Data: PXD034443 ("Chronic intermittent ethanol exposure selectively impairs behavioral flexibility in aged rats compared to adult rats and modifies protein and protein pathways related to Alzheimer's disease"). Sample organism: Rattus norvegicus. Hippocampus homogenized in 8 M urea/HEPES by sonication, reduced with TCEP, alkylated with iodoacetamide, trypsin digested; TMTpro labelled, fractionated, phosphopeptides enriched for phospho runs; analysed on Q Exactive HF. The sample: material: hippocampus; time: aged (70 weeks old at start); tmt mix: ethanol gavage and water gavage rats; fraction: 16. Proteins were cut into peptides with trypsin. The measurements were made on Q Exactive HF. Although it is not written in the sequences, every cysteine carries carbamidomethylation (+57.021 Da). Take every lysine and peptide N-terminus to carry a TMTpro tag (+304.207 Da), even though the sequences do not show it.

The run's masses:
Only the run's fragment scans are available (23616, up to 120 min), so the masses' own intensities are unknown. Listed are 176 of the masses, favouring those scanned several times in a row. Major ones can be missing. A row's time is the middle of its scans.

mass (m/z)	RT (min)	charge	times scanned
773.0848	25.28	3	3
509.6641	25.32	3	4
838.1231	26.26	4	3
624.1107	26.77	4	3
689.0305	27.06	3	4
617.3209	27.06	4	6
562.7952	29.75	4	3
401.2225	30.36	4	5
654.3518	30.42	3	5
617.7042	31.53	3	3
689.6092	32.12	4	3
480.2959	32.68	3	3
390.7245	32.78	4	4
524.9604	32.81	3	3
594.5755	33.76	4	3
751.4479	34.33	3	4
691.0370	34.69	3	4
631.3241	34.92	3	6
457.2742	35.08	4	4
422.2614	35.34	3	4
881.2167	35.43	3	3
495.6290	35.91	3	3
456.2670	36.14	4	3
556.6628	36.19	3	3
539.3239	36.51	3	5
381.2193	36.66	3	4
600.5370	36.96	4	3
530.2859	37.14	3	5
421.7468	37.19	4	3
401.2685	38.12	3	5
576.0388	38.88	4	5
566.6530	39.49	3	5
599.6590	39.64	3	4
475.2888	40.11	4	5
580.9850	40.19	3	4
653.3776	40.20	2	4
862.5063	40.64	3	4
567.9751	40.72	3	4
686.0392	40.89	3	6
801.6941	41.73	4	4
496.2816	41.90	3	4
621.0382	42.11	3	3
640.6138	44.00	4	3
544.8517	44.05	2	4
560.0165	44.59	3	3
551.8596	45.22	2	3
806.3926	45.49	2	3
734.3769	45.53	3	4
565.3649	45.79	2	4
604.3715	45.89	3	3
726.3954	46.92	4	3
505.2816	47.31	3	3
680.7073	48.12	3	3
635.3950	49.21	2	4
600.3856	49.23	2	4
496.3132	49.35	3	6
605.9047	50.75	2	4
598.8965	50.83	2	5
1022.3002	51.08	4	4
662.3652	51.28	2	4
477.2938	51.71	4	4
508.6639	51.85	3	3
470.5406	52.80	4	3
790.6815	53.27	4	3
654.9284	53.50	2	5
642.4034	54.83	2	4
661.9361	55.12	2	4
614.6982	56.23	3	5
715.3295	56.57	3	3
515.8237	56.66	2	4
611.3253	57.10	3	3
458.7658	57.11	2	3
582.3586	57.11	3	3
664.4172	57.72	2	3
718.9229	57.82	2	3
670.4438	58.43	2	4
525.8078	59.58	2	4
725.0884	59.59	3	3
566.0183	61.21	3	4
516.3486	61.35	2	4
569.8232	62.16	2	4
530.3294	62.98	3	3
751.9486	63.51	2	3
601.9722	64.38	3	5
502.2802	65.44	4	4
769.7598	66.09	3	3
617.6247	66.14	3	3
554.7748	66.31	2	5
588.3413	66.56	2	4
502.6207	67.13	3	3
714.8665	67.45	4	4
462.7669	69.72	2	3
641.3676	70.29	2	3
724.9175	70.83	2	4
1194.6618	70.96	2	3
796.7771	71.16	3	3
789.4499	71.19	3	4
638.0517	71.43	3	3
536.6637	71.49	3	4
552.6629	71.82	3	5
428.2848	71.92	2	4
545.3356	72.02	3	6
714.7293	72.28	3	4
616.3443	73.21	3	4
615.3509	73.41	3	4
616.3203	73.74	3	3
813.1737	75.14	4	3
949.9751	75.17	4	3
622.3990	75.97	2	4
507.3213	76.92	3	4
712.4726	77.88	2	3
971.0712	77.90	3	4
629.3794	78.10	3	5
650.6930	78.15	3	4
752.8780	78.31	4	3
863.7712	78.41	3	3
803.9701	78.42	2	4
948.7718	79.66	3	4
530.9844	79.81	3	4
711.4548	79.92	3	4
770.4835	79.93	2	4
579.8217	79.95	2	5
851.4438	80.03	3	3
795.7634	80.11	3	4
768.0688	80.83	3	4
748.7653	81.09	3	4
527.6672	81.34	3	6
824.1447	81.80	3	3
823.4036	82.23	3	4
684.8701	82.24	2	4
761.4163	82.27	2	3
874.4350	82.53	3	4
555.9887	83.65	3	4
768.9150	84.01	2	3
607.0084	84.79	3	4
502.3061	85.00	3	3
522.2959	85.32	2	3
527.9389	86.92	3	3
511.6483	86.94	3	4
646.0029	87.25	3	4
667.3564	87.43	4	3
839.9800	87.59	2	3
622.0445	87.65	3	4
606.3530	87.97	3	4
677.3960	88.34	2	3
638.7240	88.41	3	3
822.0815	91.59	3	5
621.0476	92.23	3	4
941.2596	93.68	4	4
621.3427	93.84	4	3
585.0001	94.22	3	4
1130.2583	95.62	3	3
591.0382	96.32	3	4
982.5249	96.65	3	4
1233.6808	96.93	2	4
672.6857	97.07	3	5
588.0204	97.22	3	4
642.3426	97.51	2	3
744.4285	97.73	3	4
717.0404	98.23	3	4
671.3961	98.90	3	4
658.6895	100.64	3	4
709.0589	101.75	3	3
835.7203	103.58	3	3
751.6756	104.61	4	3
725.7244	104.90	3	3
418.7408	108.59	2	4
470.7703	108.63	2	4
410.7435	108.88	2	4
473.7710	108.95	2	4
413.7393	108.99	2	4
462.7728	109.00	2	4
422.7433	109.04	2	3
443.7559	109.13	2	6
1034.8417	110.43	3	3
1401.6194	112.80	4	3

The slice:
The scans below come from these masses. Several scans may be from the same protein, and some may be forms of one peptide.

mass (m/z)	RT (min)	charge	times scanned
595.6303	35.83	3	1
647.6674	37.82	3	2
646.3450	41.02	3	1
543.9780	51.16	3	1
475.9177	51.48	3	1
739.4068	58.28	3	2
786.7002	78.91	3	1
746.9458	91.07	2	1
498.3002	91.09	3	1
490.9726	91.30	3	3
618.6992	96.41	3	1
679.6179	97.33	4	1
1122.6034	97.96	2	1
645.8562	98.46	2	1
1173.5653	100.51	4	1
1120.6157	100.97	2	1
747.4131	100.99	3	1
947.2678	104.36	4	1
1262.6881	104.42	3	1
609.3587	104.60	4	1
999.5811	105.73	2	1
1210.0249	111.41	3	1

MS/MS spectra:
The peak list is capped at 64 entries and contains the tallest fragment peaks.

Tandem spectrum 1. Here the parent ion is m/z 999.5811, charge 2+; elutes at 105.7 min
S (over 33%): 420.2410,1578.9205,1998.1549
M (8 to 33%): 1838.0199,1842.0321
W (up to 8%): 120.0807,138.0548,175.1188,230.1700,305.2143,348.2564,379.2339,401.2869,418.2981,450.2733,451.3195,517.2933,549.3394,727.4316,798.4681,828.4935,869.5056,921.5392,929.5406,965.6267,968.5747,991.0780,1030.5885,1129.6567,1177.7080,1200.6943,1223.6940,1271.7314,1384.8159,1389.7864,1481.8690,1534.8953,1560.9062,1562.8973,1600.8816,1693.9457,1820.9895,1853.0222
Peak identities:
m/z 175.1188: y1
m/z 305.2143: intact tag
m/z 379.2339: PPLA internal
m/z 401.2869: y3
m/z 420.2410: b1
m/z 450.2733: PPLAA internal
m/z 517.2933: b2
m/z 549.3394: PPLAAV internal
m/z 727.4316: b4
m/z 798.4681: b5
m/z 828.4935: y7
m/z 869.5056: b6
m/z 929.5406: y8
m/z 968.5747: b7
m/z 1030.5885: y9
m/z 1129.6567: y10
m/z 1200.6943: y11
m/z 1223.6940: b10-H2O
m/z 1271.7314: y12
m/z 1384.8159: y13
m/z 1481.8690: y14
m/z 1560.9062: y15-H2O
m/z 1578.9205: y15
m/z 1693.9457: b14-NH3
m/z 1998.1549: precursor
Ranking:
1. DPPLAAVTTAVQELLR: 0.99

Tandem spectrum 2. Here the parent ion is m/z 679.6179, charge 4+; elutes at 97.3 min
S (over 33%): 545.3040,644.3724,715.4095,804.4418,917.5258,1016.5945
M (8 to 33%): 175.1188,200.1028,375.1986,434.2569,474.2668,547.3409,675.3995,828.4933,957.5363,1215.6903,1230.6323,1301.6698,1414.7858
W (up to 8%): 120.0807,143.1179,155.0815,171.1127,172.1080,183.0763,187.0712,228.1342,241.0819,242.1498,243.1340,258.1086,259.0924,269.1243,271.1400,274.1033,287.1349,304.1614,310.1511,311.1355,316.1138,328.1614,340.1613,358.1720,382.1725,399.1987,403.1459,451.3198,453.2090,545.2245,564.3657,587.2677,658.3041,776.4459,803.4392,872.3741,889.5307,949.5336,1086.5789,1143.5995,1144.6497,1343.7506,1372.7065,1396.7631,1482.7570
Peak identities:
m/z 143.1179: AV-CO internal
m/z 171.1127: AV internal
m/z 172.1080: QA-CO internal
m/z 175.1188: y1
m/z 187.0712: GE internal
m/z 200.1028: QA internal
m/z 228.1342: VQ internal
m/z 241.0819: EE-H2O internal
m/z 242.1498: LQ internal
m/z 243.1340: EL internal
m/z 258.1086: QE internal
m/z 259.0924: EE internal
m/z 271.1400: AQA internal
m/z 274.1033: SGE internal
m/z 287.1349: y2-NH3
m/z 304.1614: y2
m/z 316.1138: GEE internal
m/z 328.1614: QAQ internal
m/z 358.1720: y3-NH3
m/z 375.1986: y3
m/z 399.1987: QAQA internal
m/z 403.1459: SGEE internal
m/z 434.2569: b1
m/z 474.2668: y4
m/z 545.3040: y5
m/z 547.3409: b2
m/z 644.3724: y6
m/z 675.3995: b3
m/z 715.4095: y7
m/z 776.4459: a4
m/z 804.4418: b4
m/z 828.4933: y8
m/z 889.5307: a5
m/z 917.5258: b5
m/z 957.5363: y9
m/z 1016.5945: b6
m/z 1086.5789: y10
m/z 1143.5995: y11
m/z 1144.6497: b7
m/z 1215.6903: b8
m/z 1230.6323: y12
m/z 1301.6698: y13
m/z 1343.7506: b9
m/z 1372.7065: y14
m/z 1396.7631: b10-H2O
m/z 1414.7858: b10
m/z 1482.7570: y15-H2O
Ranking:
1. ELQELVQAQAASGEELAVAVAER: 0.99

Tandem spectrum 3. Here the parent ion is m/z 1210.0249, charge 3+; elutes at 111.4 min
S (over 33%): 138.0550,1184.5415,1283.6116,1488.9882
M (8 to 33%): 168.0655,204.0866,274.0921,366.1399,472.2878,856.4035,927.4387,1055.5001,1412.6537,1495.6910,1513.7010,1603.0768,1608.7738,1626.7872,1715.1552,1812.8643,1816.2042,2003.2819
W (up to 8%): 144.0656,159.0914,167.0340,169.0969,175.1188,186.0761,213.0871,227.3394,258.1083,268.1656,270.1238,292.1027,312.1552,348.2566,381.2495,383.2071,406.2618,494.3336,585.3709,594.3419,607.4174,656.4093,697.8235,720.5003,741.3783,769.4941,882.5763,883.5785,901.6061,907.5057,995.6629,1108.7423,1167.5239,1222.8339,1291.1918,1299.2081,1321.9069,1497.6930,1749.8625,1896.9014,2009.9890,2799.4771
Peak identities:
m/z 159.0914: imm. W
m/z 169.0969: PA internal
m/z 175.1188: y1
m/z 258.1083: QE internal
m/z 268.1656: PAV internal
m/z 381.2495: LPAV internal
m/z 406.2618: b1
m/z 472.2878: y4
m/z 494.3336: PAVIL internal
m/z 585.3709: y5
m/z 594.3419: b3
m/z 607.4174: PAVILI internal
m/z 656.4093: y6
m/z 741.3783: b4
m/z 769.4941: y7
m/z 856.4035: b5
m/z 882.5763: y8
m/z 927.4387: b6
m/z 995.6629: y9
m/z 1055.5001: b7
m/z 1108.7423: y10
m/z 1167.5239: b8-NH3
m/z 1184.5415: b8
m/z 1283.6116: b9
m/z 1412.6537: b10
m/z 1488.9882: y14
m/z 1495.6910: b11-H2O
m/z 1513.7010: b11
m/z 1608.7738: b12-H2O
m/z 1626.7872: b12
m/z 1715.1552: y16
m/z 1812.8643: b13
m/z 1816.2042: y17
m/z 1896.9014: b14-NH3
Ranking:
1. TSTM(ox)DAQEVETIWTILPAVILILIALPSLR: 0.99

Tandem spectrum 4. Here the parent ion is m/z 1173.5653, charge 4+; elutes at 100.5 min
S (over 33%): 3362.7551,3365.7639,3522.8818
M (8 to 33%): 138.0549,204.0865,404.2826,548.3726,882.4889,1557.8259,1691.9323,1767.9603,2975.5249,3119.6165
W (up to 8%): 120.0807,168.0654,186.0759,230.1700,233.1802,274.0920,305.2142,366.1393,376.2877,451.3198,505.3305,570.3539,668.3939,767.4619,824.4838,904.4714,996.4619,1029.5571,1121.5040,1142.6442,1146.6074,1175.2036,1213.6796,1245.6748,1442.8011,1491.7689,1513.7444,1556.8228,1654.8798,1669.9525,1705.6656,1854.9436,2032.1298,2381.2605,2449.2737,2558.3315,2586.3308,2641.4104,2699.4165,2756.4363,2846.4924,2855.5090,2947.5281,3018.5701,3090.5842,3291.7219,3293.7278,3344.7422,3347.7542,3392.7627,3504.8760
Peak identities:
m/z 120.0807: imm. F
m/z 305.2142: intact tag
m/z 904.4714: b5
m/z 1121.5040: y11
m/z 1146.6074: b7
m/z 1245.6748: b8
m/z 1556.8228: b11
Ranking:
1. RGQEELEVPVDPLPSSPAQEALDLLFCCDSTEEASSSPAR: 0.60

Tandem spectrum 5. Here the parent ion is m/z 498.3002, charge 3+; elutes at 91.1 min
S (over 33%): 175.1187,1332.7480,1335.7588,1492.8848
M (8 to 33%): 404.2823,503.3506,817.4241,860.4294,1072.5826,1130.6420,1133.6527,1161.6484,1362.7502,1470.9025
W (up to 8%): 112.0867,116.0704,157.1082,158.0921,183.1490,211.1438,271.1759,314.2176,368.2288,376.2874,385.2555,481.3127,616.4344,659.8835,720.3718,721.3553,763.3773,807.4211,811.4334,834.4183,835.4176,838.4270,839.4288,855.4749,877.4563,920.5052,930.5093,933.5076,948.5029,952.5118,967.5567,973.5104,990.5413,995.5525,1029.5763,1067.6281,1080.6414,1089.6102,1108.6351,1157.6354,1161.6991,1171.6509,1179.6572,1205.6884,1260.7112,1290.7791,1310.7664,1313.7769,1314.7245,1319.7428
Peak identities:
m/z 112.0867: imm. R-NH3
m/z 157.1082: y1-H2O
m/z 158.0921: y1-NH3
m/z 175.1187: y1
m/z 271.1759: y2-NH3
m/z 368.2288: y3-NH3
m/z 376.2874: a1
m/z 385.2555: y3
m/z 404.2823: b1
m/z 481.3127: y4-NH3
m/z 503.3506: b2
m/z 616.4344: b3
m/z 763.3773: y6-NH3
m/z 860.4294: y7-NH3
m/z 877.4563: y7
m/z 967.5567: a6
m/z 973.5104: y8-NH3
m/z 990.5413: y8
m/z 995.5525: b6
m/z 1072.5826: y9-NH3
m/z 1080.6414: a7
m/z 1089.6102: y9
m/z 1108.6351: b7
m/z 1205.6884: b8
m/z 1492.8848: precursor
Ranking:
1. VVLPMELPIR with a sodium ion in place of a proton (+21.982 Da); the site is not settled: 0.90

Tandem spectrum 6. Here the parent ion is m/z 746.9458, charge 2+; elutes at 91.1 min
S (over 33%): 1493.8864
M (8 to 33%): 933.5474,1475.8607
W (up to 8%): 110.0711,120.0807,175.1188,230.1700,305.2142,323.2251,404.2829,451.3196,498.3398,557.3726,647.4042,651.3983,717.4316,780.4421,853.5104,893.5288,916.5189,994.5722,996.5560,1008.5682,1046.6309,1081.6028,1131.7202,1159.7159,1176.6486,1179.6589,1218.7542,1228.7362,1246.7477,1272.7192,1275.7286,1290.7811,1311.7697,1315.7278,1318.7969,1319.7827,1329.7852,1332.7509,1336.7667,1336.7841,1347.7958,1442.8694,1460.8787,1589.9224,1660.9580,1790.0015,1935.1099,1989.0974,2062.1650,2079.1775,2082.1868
Peak identities: no ion series assigned
Ranking: no confident match

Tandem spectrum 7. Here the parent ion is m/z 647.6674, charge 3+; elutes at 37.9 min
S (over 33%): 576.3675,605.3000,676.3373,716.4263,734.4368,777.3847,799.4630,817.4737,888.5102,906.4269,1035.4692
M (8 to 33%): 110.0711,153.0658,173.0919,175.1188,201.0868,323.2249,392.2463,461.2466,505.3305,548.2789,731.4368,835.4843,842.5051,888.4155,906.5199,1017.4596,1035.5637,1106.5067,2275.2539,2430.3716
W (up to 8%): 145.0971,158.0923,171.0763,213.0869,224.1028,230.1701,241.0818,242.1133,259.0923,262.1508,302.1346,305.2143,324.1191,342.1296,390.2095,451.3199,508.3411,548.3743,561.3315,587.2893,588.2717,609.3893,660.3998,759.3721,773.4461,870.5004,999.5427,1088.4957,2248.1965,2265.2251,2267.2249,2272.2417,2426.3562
Peak identities:
m/z 145.0971: TA-CO internal
m/z 158.0923: y1-NH3
m/z 173.0919: TA internal
m/z 175.1188: y1
m/z 201.0868: AE internal
m/z 241.0818: EE-H2O internal
m/z 259.0923: EE internal
m/z 262.1508: y2
m/z 302.1346: TAE internal
m/z 305.2143: intact tag
m/z 390.2095: y3
m/z 392.2463: b1
m/z 461.2466: y4
m/z 505.3305: b2
m/z 548.2789: y5
m/z 548.3743: a3
m/z 576.3675: b3
m/z 587.2893: y6-H2O
m/z 588.2717: y6-NH3
m/z 605.3000: y6
m/z 676.3373: y7
m/z 716.4263: b5-H2O
m/z 734.4368: b5
m/z 759.3721: y8-H2O
m/z 777.3847: y8
m/z 817.4737: b6-H2O
m/z 835.4843: b6
m/z 888.4155: y9-H2O
m/z 888.5102: b7-H2O
m/z 906.4269: y9
m/z 906.5199: b7
m/z 1017.4596: y10-H2O
m/z 1035.4692: y10
m/z 1035.5637: b8
m/z 1088.4957: y11-H2O
m/z 1106.5067: y11
Ranking:
1. SLAASTAEETAGSAQSR: 0.99

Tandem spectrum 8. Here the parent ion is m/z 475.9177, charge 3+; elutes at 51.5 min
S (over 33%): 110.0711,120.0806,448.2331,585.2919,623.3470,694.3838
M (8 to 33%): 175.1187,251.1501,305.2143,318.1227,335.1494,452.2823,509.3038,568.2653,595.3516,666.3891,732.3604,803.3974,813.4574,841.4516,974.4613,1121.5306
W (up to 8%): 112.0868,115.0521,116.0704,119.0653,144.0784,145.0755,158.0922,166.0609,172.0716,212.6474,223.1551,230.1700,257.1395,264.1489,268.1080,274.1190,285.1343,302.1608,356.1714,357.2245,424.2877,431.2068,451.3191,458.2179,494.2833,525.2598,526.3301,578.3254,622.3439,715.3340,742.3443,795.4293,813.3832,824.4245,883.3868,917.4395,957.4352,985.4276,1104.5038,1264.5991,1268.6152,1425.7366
Peak identities:
m/z 110.0711: imm. H
m/z 112.0868: imm. R-NH3
m/z 120.0806: imm. F
m/z 144.0784: GN-CO internal
m/z 158.0922: y1-NH3
m/z 172.0716: GN internal
m/z 175.1187: y1
m/z 223.1551: HL-CO internal
m/z 251.1501: HL internal
m/z 257.1395: FH-CO internal
m/z 274.1190: LC internal
m/z 285.1343: FH internal
m/z 305.2143: intact tag
m/z 318.1227: y2-NH3
m/z 335.1494: y2
m/z 356.1714: AFH internal
m/z 424.2877: a1
m/z 431.2068: y3-NH3
m/z 448.2331: y3
m/z 452.2823: b1
m/z 509.3038: b2
m/z 568.2653: y4-NH3
m/z 585.2919: y4
m/z 595.3516: a3
m/z 623.3470: b3
m/z 666.3891: a4
m/z 694.3838: b4
m/z 715.3340: y5-NH3
m/z 732.3604: y5
m/z 803.3974: y6
m/z 813.4574: a5
m/z 824.4245: b5-NH3
m/z 841.4516: b5
m/z 917.4395: y7
m/z 957.4352: y8-NH3
m/z 974.4613: y8
m/z 1425.7366: precursor
Ranking:
1. FGNAFHLCR: 0.99

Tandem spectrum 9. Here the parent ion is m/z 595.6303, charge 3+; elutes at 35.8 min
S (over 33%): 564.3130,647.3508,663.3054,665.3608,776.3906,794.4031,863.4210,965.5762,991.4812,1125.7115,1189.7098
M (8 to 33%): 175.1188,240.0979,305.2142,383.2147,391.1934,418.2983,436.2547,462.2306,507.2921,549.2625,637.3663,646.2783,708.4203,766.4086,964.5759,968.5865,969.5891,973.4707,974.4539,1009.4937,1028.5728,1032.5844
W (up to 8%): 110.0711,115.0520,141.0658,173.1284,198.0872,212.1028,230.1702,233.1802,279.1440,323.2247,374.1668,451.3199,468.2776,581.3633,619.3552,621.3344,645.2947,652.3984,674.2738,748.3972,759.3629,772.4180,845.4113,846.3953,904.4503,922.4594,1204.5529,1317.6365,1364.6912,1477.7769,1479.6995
Peak identities:
m/z 175.1188: y1
m/z 305.2142: intact tag
m/z 374.1668: y3-NH3
m/z 391.1934: y3
m/z 436.2547: b1
m/z 462.2306: y4
m/z 507.2921: b2
m/z 549.2625: y5
m/z 564.3130: b3
m/z 637.3663: a4
m/z 645.2947: y6-H2O
m/z 646.2783: y6-NH3
m/z 647.3508: b4-H2O
m/z 663.3054: y6
m/z 665.3608: b4
m/z 759.3629: y7-NH3
m/z 766.4086: a5
m/z 776.3906: y7
m/z 794.4031: b5
m/z 845.4113: y8-H2O
m/z 846.3953: y8-NH3
m/z 863.4210: y8
m/z 904.4503: b6-H2O
m/z 922.4594: b6
m/z 973.4707: y9-H2O
m/z 974.4539: y9-NH3
m/z 991.4812: y9
m/z 1009.4937: b7
m/z 1204.5529: y11-NH3
Ranking:
1. MAGTEQSLNSASER: 0.99

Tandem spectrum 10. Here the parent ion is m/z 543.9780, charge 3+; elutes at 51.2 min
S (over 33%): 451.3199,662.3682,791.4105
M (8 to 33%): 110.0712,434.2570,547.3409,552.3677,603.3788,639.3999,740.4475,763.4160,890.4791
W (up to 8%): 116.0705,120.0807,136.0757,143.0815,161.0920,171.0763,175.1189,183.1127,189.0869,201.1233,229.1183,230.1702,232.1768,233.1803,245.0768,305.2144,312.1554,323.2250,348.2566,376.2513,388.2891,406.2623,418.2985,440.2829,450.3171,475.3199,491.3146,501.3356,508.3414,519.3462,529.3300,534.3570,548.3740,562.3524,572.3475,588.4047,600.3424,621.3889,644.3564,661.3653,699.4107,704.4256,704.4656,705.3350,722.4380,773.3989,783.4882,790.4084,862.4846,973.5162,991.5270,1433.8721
Peak identities:
m/z 161.0920: TS-CO internal
m/z 171.0763: TS-H2O internal
m/z 183.1127: VT-H2O internal
m/z 189.0869: TS internal
m/z 201.1233: VT internal
m/z 229.1183: LD internal
m/z 245.0768: DE internal
m/z 305.2144: intact tag
m/z 406.2623: a1
m/z 434.2570: b1
m/z 451.3199: y1
m/z 519.3462: a2
m/z 529.3300: b2-H2O
m/z 534.3570: y2-H2O
m/z 547.3409: b2
m/z 552.3677: y2
m/z 621.3889: y3-H2O
m/z 639.3999: y3
m/z 644.3564: b3-H2O
m/z 662.3682: b3
m/z 722.4380: y4-H2O
m/z 740.4475: y4
m/z 763.4160: a4
m/z 773.3989: b4-H2O
m/z 791.4105: b4
m/z 862.4846: a5
m/z 890.4791: b5
m/z 973.5162: b6-H2O
m/z 991.5270: b6
Ranking:
1. ELDEVTSTK: 0.99

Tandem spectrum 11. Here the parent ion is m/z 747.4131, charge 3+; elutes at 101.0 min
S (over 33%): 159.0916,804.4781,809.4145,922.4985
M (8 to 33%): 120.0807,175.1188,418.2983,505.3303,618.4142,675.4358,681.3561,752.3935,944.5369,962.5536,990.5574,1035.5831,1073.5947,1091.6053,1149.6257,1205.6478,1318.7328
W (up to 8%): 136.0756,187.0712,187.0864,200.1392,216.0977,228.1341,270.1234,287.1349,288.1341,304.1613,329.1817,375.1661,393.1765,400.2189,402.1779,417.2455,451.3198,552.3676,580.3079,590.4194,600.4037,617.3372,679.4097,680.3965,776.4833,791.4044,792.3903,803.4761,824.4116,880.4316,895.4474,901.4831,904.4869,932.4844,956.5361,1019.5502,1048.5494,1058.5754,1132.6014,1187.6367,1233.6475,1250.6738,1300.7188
Peak identities:
m/z 136.0756: imm. Y
m/z 159.0916: imm. W
m/z 175.1188: y1
m/z 187.0712: GE internal
m/z 200.1392: NL-CO internal
m/z 216.0977: TN internal
m/z 228.1341: NL internal
m/z 270.1234: WT-H2O internal
m/z 287.1349: y2-NH3
m/z 288.1341: WT internal
m/z 304.1613: y2
m/z 329.1817: TNL internal
m/z 393.1765: GATY internal
m/z 400.2189: y3-NH3
m/z 402.1779: WTN internal
m/z 417.2455: y3
m/z 418.2983: b1
m/z 505.3303: b2
m/z 580.3079: y4
m/z 590.4194: a3
m/z 600.4037: b3-H2O
m/z 618.4142: b3
m/z 675.4358: b4
m/z 681.3561: y5
m/z 752.3935: y6
m/z 776.4833: a5
m/z 791.4044: y7-H2O
m/z 792.3903: y7-NH3
m/z 804.4781: b5
m/z 809.4145: y7
m/z 904.4869: y8-H2O
m/z 922.4985: y8
m/z 990.5574: b6
m/z 1035.5831: y9
m/z 1073.5947: b7-H2O
m/z 1091.6053: b7
m/z 1132.6014: y10-NH3
m/z 1149.6257: y10
m/z 1187.6367: b8-H2O
m/z 1205.6478: b8
m/z 1233.6475: y11-NH3
m/z 1250.6738: y11
m/z 1300.7188: b9-H2O
m/z 1318.7328: b9
Ranking:
1. LSLGEWTNLIGATYIER: 0.99

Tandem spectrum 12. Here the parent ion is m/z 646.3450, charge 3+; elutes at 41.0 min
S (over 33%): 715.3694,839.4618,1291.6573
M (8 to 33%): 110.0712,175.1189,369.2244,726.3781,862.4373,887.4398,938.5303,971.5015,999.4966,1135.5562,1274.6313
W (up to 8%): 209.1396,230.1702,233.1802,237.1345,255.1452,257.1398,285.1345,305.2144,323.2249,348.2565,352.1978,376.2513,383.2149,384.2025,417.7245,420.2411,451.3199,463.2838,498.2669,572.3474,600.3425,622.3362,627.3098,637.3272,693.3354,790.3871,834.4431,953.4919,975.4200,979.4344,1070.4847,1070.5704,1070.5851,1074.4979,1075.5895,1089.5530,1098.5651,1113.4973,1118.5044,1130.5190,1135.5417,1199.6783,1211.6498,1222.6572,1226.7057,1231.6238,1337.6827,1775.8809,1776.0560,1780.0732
Peak identities:
m/z 110.0712: imm. H
m/z 175.1189: y1
m/z 209.1396: HV-CO internal
m/z 237.1345: HV internal
m/z 255.1452: y2-NH3
m/z 257.1398: FH-CO internal
m/z 285.1345: FH internal
m/z 305.2144: intact tag
m/z 348.2565: a1
m/z 352.1978: y3-NH3
m/z 369.2244: y3
m/z 376.2513: b1
m/z 384.2025: FHV internal
m/z 463.2838: b2
m/z 498.2669: y4
m/z 572.3474: a3
m/z 600.3425: b3
m/z 627.3098: y5
m/z 715.3694: b4
m/z 726.3781: y6
m/z 834.4431: a5
m/z 839.4618: y7
m/z 862.4373: b5
m/z 938.5303: y8
m/z 971.5015: a6
m/z 999.4966: b6
m/z 1070.5704: a7
m/z 1075.5895: y9
m/z 1098.5651: b7
m/z 1211.6498: b8
m/z 1222.6572: y10
m/z 1337.6827: y11
Ranking:
1. ASHDFHVIVEEPPR: 0.99

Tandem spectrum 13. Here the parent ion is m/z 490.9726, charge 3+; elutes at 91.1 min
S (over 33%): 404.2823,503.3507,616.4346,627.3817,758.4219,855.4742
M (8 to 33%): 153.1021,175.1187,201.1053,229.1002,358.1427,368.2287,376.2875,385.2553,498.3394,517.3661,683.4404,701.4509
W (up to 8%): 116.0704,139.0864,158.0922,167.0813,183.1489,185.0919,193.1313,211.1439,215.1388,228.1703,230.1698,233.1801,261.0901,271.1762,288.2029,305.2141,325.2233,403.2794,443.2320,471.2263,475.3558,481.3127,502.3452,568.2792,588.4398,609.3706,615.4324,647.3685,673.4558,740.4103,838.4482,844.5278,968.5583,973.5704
Compared with scan 5, this peptide measures about 21.98 Da lighter. Recurring here: scan 5's b1, b2, b3, y1 and y3. Moved by the same mass: that scan's b6 to 973.5704, y7 to 855.4742, y8 to 968.5583.
Peak identities:
m/z 158.0922: y1-NH3
m/z 175.1187: y1
m/z 183.1489: LP-CO internal
m/z 193.1313: y3^2+
m/z 201.1053: PM-CO internal
m/z 211.1439: LP internal
m/z 229.1002: PM internal
m/z 261.0901: ME internal
m/z 271.1762: y2-NH3
m/z 288.2029: y2
m/z 305.2141: intact tag
m/z 358.1427: PME internal
m/z 368.2287: y3-NH3
m/z 376.2875: a1
m/z 385.2553: y3
m/z 404.2823: b1
m/z 471.2263: LPME internal
m/z 475.3558: a2
m/z 481.3127: y4-NH3
m/z 498.3394: y4
m/z 503.3507: b2
m/z 568.2792: PMELP internal
m/z 588.4398: a3
m/z 609.3706: y5-H2O
m/z 616.4346: b3
m/z 627.3817: y5
m/z 740.4103: y6-H2O
m/z 758.4219: y6
m/z 838.4482: y7-NH3
m/z 844.5278: b5
m/z 855.4742: y7
m/z 968.5583: y8
m/z 973.5704: b6
Ranking:
1. VVLPMELPIR: 0.99

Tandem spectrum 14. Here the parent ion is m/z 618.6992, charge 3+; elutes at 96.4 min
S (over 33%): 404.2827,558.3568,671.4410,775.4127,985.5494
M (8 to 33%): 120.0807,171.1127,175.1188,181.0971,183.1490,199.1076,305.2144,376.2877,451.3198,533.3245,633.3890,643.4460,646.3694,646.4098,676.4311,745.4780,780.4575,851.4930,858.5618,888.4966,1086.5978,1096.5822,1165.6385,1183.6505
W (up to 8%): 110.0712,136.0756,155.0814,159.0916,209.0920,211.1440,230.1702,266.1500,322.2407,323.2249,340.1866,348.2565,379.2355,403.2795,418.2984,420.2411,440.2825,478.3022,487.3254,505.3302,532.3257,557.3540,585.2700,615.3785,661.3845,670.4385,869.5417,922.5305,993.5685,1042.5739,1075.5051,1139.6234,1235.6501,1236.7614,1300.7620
Peak identities:
m/z 155.0814: PG internal
m/z 171.1127: GL internal
m/z 175.1188: y1
m/z 181.0971: PT-H2O internal
m/z 183.1490: LP-CO internal
m/z 199.1076: PT internal
m/z 211.1440: LP internal
m/z 305.2144: intact tag
m/z 340.1866: PIE internal
m/z 376.2877: a1
m/z 404.2827: b1
m/z 532.3257: y4
m/z 558.3568: b3
m/z 585.2700: PIENM internal
m/z 643.4460: a4
m/z 646.3694: y5
m/z 671.4410: b4
m/z 775.4127: y6
m/z 869.5417: b6
m/z 888.4966: y7
m/z 985.5494: y8
m/z 1086.5978: y9
m/z 1165.6385: y10-H2O
m/z 1183.6505: y10
Ranking:
1. VPGLPTPIENMILR: 0.99

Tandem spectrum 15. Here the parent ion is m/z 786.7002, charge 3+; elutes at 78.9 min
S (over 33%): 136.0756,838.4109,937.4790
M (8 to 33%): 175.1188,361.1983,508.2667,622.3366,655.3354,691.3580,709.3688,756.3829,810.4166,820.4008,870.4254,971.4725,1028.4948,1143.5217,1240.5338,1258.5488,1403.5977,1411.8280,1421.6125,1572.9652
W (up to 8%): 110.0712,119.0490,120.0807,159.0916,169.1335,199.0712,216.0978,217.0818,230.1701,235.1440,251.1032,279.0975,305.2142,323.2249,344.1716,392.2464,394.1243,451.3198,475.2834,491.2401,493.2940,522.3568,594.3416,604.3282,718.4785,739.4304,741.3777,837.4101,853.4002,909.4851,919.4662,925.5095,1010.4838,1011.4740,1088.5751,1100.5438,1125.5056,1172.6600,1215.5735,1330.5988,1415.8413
Peak identities:
m/z 120.0807: imm. F
m/z 136.0756: imm. Y
m/z 159.0916: imm. W
m/z 175.1188: y1
m/z 199.0712: ES-H2O internal
m/z 216.0978: TN internal
m/z 217.0818: ES internal
m/z 251.1032: YD-CO internal
m/z 279.0975: YD internal
m/z 305.2142: intact tag
m/z 344.1716: y2-NH3
m/z 361.1983: y2
m/z 392.2464: b1
m/z 394.1243: YDD internal
m/z 475.2834: b2-H2O
m/z 491.2401: y3-NH3
m/z 493.2940: b2
m/z 508.2667: y3
m/z 594.3416: a3
m/z 604.3282: b3-H2O
m/z 622.3366: b3
m/z 655.3354: y4
m/z 691.3580: b4-H2O
m/z 709.3688: b4
m/z 756.3829: y5
m/z 810.4166: a5
m/z 820.4008: b5-H2O
m/z 838.4109: b5
m/z 853.4002: y6-NH3
m/z 870.4254: y6
m/z 909.4851: a6
m/z 919.4662: b6-H2O
m/z 937.4790: b6
m/z 971.4725: y7
m/z 1010.4838: y8-H2O
m/z 1011.4740: y8-NH3
m/z 1028.4948: y8
m/z 1100.5438: b7
m/z 1125.5056: y9-H2O
m/z 1143.5217: y9
m/z 1215.5735: b8
m/z 1240.5338: y10-H2O
m/z 1258.5488: y10
m/z 1330.5988: b9
m/z 1403.5977: y11-H2O
m/z 1421.6125: y11
Ranking:
1. STESEVYDDGTNTFFWR: 0.99

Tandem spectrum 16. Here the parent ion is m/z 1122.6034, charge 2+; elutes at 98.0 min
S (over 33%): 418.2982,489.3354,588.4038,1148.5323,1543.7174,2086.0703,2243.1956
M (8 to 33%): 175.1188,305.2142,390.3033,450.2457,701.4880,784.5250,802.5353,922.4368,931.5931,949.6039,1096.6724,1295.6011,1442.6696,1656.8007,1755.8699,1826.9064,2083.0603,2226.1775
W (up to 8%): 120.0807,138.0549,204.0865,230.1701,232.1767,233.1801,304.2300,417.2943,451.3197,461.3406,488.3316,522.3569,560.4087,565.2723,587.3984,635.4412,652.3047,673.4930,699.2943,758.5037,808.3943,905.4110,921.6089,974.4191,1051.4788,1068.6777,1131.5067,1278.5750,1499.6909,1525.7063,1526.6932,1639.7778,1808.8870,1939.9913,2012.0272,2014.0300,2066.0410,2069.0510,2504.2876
Peak identities:
m/z 120.0807: imm. F
m/z 175.1188: y1
m/z 305.2142: intact tag
m/z 390.3033: a1
m/z 418.2982: b1
m/z 450.2457: y3
m/z 461.3406: a2
m/z 489.3354: b2
m/z 560.4087: a3
m/z 565.2723: y4
m/z 588.4038: b3
m/z 652.3047: y5
m/z 673.4930: a4
m/z 701.4880: b4
m/z 784.5250: b5-H2O
m/z 802.5353: b5
m/z 808.3943: y7
m/z 905.4110: y8-NH3
m/z 921.6089: a6
m/z 922.4368: y8
m/z 931.5931: b6-H2O
m/z 949.6039: b6
m/z 1051.4788: y9
m/z 1068.6777: a7
m/z 1096.6724: b7
m/z 1131.5067: y10-NH3
m/z 1148.5323: y10
m/z 1278.5750: y11-NH3
m/z 1295.6011: y11
m/z 1442.6696: y12
m/z 1525.7063: y13-H2O
m/z 1526.6932: y13-NH3
m/z 1543.7174: y13
m/z 1639.7778: y14-NH3
m/z 1656.8007: y14
m/z 1755.8699: y15
m/z 1808.8870: y16-H2O
m/z 1826.9064: y16
Ranking:
1. IAVLTFFPENGVSDFQR: 0.99

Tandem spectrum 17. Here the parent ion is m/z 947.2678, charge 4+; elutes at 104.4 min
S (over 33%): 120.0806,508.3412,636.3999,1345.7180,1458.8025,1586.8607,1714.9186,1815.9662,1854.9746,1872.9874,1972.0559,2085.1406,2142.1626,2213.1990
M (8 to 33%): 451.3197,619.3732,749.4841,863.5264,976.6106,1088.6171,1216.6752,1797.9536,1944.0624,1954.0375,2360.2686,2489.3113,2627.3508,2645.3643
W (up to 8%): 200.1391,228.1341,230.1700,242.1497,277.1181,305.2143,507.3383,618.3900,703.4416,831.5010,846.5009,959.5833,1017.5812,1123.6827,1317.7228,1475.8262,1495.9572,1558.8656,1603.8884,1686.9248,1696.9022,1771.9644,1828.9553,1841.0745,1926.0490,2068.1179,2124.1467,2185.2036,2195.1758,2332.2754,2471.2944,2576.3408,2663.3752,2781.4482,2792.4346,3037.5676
Peak identities:
m/z 120.0806: imm. F
m/z 200.1391: LN-CO internal
m/z 228.1341: LN internal
m/z 242.1497: LQ internal
m/z 277.1181: FE internal
m/z 305.2143: intact tag
m/z 451.3197: y1
m/z 508.3412: y2
m/z 618.3900: y3-H2O
m/z 619.3732: y3-NH3
m/z 636.3999: y3
m/z 703.4416: b3
m/z 749.4841: y4
m/z 831.5010: b4
m/z 846.5009: y5-NH3
m/z 863.5264: y5
m/z 959.5833: y6-NH3
m/z 976.6106: y6
m/z 1017.5812: b5
m/z 1088.6171: b6
m/z 1123.6827: y7
m/z 1216.6752: b7
m/z 1317.7228: a8
m/z 1345.7180: b8
m/z 1458.8025: b9
m/z 1558.8656: a10
m/z 1586.8607: b10
m/z 1686.9248: a11
m/z 1696.9022: b11-H2O
m/z 1714.9186: b11
m/z 1797.9536: b12-H2O
m/z 1815.9662: b12
m/z 1854.9746: b13-H2O
m/z 1872.9874: b13
m/z 1944.0624: a14
m/z 1954.0375: b14-H2O
m/z 1972.0559: b14
m/z 2068.1179: b15-NH3
m/z 2085.1406: b15
m/z 2124.1467: b16-H2O
m/z 2142.1626: b16
m/z 2185.2036: a17
m/z 2195.1758: b17-H2O
m/z 2213.1990: b17
m/z 2332.2754: a18
m/z 2360.2686: b18
m/z 2471.2944: b19-H2O
m/z 2489.3113: b19
m/z 2576.3408: b20
m/z 2645.3643: b21-H2O
m/z 2663.3752: b21
m/z 2792.4346: b22-H2O
m/z 3037.5676: b24
Ranking:
1. RLEQWAQELQQTGVLGAFESSFLNLQGK: 0.99

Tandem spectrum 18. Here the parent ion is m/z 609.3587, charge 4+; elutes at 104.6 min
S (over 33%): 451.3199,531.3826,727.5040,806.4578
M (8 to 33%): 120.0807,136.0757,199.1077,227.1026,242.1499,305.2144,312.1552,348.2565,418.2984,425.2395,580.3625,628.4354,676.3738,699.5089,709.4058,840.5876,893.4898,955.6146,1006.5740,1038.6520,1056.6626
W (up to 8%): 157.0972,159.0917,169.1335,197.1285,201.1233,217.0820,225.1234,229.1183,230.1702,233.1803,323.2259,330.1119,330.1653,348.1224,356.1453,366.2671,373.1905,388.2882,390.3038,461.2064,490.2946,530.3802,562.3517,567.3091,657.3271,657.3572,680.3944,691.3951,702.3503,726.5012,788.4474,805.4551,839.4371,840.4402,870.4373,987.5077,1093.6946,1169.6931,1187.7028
Peak identities:
m/z 169.1335: PV-CO internal
m/z 197.1285: PV internal
m/z 199.1077: PE-CO internal
m/z 201.1233: LS internal
m/z 217.0820: DT internal
m/z 227.1026: PE internal
m/z 229.1183: ID internal
m/z 242.1499: LQ internal
m/z 305.2144: intact tag
m/z 312.1552: IDT-H2O internal
m/z 330.1119: DTM-H2O internal
m/z 330.1653: IDT internal
m/z 348.1224: DTM internal
m/z 356.1453: PEE internal
m/z 373.1905: MLQ internal
m/z 390.3038: a1
m/z 418.2984: b1
m/z 425.2395: PVID internal
m/z 451.3199: y1
m/z 461.2064: IDTM internal
m/z 531.3826: b2
m/z 562.3517: y2-H2O
m/z 580.3625: y2
m/z 628.4354: b3
m/z 657.3271: PVIDTM internal
m/z 691.3951: y3-H2O
m/z 699.5089: a4
m/z 709.4058: y3
m/z 727.5040: b4
m/z 788.4474: y4-H2O
m/z 806.4578: y4
m/z 840.5876: b5
m/z 893.4898: y5
m/z 955.6146: b6
m/z 1006.5740: y6
m/z 1038.6520: b7-H2O
m/z 1056.6626: b7
m/z 1169.6931: b8-H2O
m/z 1187.7028: b8
Ranking:
1. LLPVIDTMLQLSPEEK: 0.99

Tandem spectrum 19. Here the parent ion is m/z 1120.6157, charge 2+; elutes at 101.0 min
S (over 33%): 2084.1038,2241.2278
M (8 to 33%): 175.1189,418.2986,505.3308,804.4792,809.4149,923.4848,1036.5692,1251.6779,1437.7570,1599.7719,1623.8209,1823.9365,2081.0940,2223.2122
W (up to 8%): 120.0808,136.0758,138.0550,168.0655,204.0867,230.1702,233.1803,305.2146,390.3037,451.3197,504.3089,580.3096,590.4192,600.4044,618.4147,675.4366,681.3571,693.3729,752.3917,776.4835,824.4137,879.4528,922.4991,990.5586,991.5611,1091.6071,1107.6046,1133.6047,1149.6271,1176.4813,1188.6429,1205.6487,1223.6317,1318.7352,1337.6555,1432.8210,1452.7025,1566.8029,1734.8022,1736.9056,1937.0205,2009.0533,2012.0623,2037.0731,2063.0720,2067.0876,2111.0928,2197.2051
Same neutral mass as scan 11, in a different charge state and at about the same time. The peaks in common include that scan's b9, y1, y4, y5, y6, y7, y8 and y10.
Peak identities:
m/z 136.0758: imm. Y
m/z 175.1189: y1
m/z 305.2146: intact tag
m/z 390.3037: a1
m/z 418.2986: b1
m/z 505.3308: b2
m/z 580.3096: y4
m/z 590.4192: a3
m/z 600.4044: b3-H2O
m/z 618.4147: b3
m/z 675.4366: b4
m/z 681.3571: y5
m/z 752.3917: y6
m/z 776.4835: a5
m/z 804.4792: b5
m/z 809.4149: y7
m/z 922.4991: y8
m/z 990.5586: b6
m/z 1091.6071: b7
m/z 1149.6271: y10
m/z 1205.6487: b8
m/z 1318.7352: b9
Ranking:
1. LSLGEWTNLIGATYIER: 0.99

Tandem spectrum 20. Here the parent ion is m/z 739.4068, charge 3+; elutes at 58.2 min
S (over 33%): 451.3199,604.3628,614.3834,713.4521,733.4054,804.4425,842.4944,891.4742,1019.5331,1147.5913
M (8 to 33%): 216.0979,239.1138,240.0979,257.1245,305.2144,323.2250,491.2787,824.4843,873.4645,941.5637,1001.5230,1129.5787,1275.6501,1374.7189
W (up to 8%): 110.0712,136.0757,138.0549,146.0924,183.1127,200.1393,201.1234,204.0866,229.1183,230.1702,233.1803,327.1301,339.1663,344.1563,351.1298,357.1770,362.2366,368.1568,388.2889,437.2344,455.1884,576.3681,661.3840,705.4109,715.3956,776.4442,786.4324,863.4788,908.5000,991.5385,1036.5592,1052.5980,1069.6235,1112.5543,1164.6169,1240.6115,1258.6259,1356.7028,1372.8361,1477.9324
Peak identities:
m/z 136.0757: imm. Y
m/z 201.1234: VE-CO internal
m/z 216.0979: SQ internal
m/z 229.1183: VE internal
m/z 257.1245: QQ internal
m/z 305.2144: intact tag
m/z 339.1663: QVE-H2O internal
m/z 344.1563: SQQ internal
m/z 357.1770: QVE internal
m/z 362.2366: b1
m/z 451.3199: y1
m/z 491.2787: b2
m/z 576.3681: a3
m/z 604.3628: b3
m/z 614.3834: y2
m/z 705.4109: a4
m/z 713.4521: y3
m/z 715.3956: b4-H2O
m/z 733.4054: b4
m/z 776.4442: a5
m/z 786.4324: b5-H2O
m/z 804.4425: b5
m/z 824.4843: y4-H2O
m/z 842.4944: y4
m/z 863.4788: y12^2+
m/z 873.4645: b6-H2O
m/z 891.4742: b6
m/z 941.5637: y5
m/z 991.5385: a7
m/z 1001.5230: b7-H2O
m/z 1019.5331: b7
m/z 1052.5980: y6-NH3
m/z 1069.6235: y6
m/z 1129.5787: b8-H2O
m/z 1147.5913: b8
m/z 1258.6259: b9-NH3
m/z 1275.6501: b9
m/z 1356.7028: b10-H2O
m/z 1374.7189: b10
Ranking:
1. GELEASQQQVEVYK: 0.99

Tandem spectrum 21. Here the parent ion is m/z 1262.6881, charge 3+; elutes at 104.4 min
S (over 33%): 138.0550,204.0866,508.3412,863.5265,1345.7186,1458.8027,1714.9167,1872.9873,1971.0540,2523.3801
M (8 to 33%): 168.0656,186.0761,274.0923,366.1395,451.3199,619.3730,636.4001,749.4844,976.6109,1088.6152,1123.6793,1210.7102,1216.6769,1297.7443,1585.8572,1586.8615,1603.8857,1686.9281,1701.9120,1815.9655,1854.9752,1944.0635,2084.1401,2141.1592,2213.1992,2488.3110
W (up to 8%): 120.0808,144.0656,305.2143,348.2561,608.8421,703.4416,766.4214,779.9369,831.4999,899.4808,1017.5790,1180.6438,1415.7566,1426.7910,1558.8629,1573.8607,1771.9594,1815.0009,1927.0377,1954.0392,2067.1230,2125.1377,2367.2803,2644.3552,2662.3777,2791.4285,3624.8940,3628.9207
Same neutral mass as scan 17, at another charge and at about the same time. Shared peaks include that scan's b17, y1, y2, y3, y4, y5, y6 and y7.
Peak identities:
m/z 120.0808: imm. F
m/z 305.2143: intact tag
m/z 451.3199: y1
m/z 508.3412: y2
m/z 608.8421: b7^2+
m/z 619.3730: y3-NH3
m/z 636.4001: y3
m/z 703.4416: b3
m/z 749.4844: y4
m/z 831.4999: b4
m/z 863.5265: y5
m/z 899.4808: b12-H2O^2+
m/z 976.6109: y6
m/z 1017.5790: b5
m/z 1088.6152: b6
m/z 1123.6793: y7
m/z 1180.6438: b18^2+
m/z 1210.7102: y8
m/z 1216.6769: b7
m/z 1297.7443: y9
m/z 1345.7186: b8
m/z 1426.7910: y10
m/z 1458.8027: b9
m/z 1558.8629: a10
m/z 1573.8607: y11
m/z 1586.8615: b10
m/z 1686.9281: a11
m/z 1701.9120: y13
m/z 1714.9167: b11
m/z 1815.0009: y14
m/z 1815.9655: b12
m/z 1854.9752: b13-H2O
m/z 1872.9873: b13
m/z 1954.0392: b14-H2O
m/z 2067.1230: b15-H2O
m/z 2125.1377: b16-NH3
m/z 2213.1992: b17
Ranking:
1. RLEQWAQELQQTGVLGAFESSFLNLQGK: 0.99

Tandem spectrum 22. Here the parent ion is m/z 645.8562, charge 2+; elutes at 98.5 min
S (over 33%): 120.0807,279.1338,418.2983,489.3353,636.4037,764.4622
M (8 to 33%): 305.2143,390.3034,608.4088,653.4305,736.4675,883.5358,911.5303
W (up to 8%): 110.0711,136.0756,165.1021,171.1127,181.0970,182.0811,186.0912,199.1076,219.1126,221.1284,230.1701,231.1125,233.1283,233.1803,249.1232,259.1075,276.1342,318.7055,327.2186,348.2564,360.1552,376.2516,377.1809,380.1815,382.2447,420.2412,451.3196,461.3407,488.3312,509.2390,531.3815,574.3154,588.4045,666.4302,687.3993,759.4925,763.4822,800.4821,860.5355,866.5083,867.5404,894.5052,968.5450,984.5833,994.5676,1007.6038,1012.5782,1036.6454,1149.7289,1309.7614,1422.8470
Peak identities:
m/z 120.0807: imm. F
m/z 136.0756: imm. Y
m/z 171.1127: TP-CO internal
m/z 181.0970: TP-H2O internal
m/z 182.0811: y1
m/z 199.1076: TP internal
m/z 219.1126: AF internal
m/z 221.1284: FT-CO internal
m/z 231.1125: FT-H2O internal
m/z 249.1232: FT internal
m/z 276.1342: FQ internal
m/z 279.1338: y2
m/z 305.2143: intact tag
m/z 377.1809: QFT internal
m/z 380.1815: y3
m/z 390.3034: a1
m/z 418.2983: b1
m/z 461.3407: a2
m/z 489.3353: b2
m/z 509.2390: y4-H2O
m/z 608.4088: a3
m/z 636.4037: b3
m/z 736.4675: a4
m/z 764.4622: b4
m/z 883.5358: a5
m/z 894.5052: b5-NH3
m/z 911.5303: b5
m/z 984.5833: a6
m/z 994.5676: b6-H2O
m/z 1012.5782: b6
Ranking:
1. IAFQFTPY: 0.99

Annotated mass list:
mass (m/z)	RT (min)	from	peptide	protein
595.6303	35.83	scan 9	MAGTEQSLNSASER	Lamb2
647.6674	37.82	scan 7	SLAASTAEETAGSAQSR	Lamb2
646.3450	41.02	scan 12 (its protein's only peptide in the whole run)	ASHDFHVIVEEPPR	Chl1 (rests on one peptide)
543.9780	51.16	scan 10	ELDEVTSTK	Gcc2
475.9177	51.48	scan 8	FGNAFHLCR	Prpf8
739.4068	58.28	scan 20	GELEASQQQVEVYK	Gcc2
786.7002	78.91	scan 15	STESEVYDDGTNTFFWR	Ptdss2
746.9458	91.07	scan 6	unknown	-
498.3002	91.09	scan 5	VVLPMELPIR and a sodium ion in place of a proton (+21.982 Da), position not fixed by the fragments	Mt-co2
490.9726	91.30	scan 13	VVLPMELPIR	Mt-co2
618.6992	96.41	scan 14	VPGLPTPIENMILR	Prpf8
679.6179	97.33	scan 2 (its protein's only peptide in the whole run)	ELQELVQAQAASGEELAVAVAER	Rlbp1 (rests on one peptide)
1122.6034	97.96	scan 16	IAVLTFFPENGVSDFQR	Thnsl1
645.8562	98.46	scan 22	IAFQFTPY	Ptdss2
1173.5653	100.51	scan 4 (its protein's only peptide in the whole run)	RGQEELEVPVDPLPSSPAQEALDLLFCCDSTEEASSSPAR (uncertain)	Snx15, if the peptide is right (rests on one peptide)
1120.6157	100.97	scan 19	LSLGEWTNLIGATYIER	Thnsl1
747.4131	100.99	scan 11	LSLGEWTNLIGATYIER	Thnsl1
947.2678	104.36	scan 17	RLEQWAQELQQTGVLGAFESSFLNLQGK	Lamb2
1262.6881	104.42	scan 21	RLEQWAQELQQTGVLGAFESSFLNLQGK	Lamb2
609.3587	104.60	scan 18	LLPVIDTMLQLSPEEK	Gcc2
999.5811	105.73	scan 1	DPPLAAVTTAVQELLR	Skic2
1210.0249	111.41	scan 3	TSTM(ox)DAQEVETIWTILPAVILILIALPSLR	Mt-co2

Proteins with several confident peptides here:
- Scans 3, 5 and 13: 2 peptides of Cytochrome c oxidase subunit 2 (Mt-co2, P00406). These scans cover residues 53-82 and 142-151 of its 227 residues.
- Scans 7, 9, 17 and 21: 3 peptides of Laminin subunit beta-2 (Lamb2, P15800). These scans cover residues 1213-1240, 1649-1662 and 1681-1697 of its 1801 residues.
- Scans 8 and 14: 2 peptides of Pre-mRNA-processing-splicing factor 8 (Prpf8, G3V6H2). These scans cover residues 540-548 and 728-741 of its 2335 residues.
- Scans 10, 18 and 20: 3 peptides of GRIP and coiled-coil domain-containing protein 2 (Gcc2, D3ZZL9). These scans cover residues 836-844, 1242-1255 and 1633-1648 of its 1679 residues.
- Scans 11, 16 and 19: 2 peptides of Threonine synthase-like 1 (Thnsl1, E9PTK4). These scans cover residues 275-291 and 401-417 of its 745 residues.
- Scans 15 and 22: 2 peptides of Phosphatidylserine synthase 2 (Ptdss2, B2GV22). These scans cover residues 24-40 and 269-276 of its 471 residues.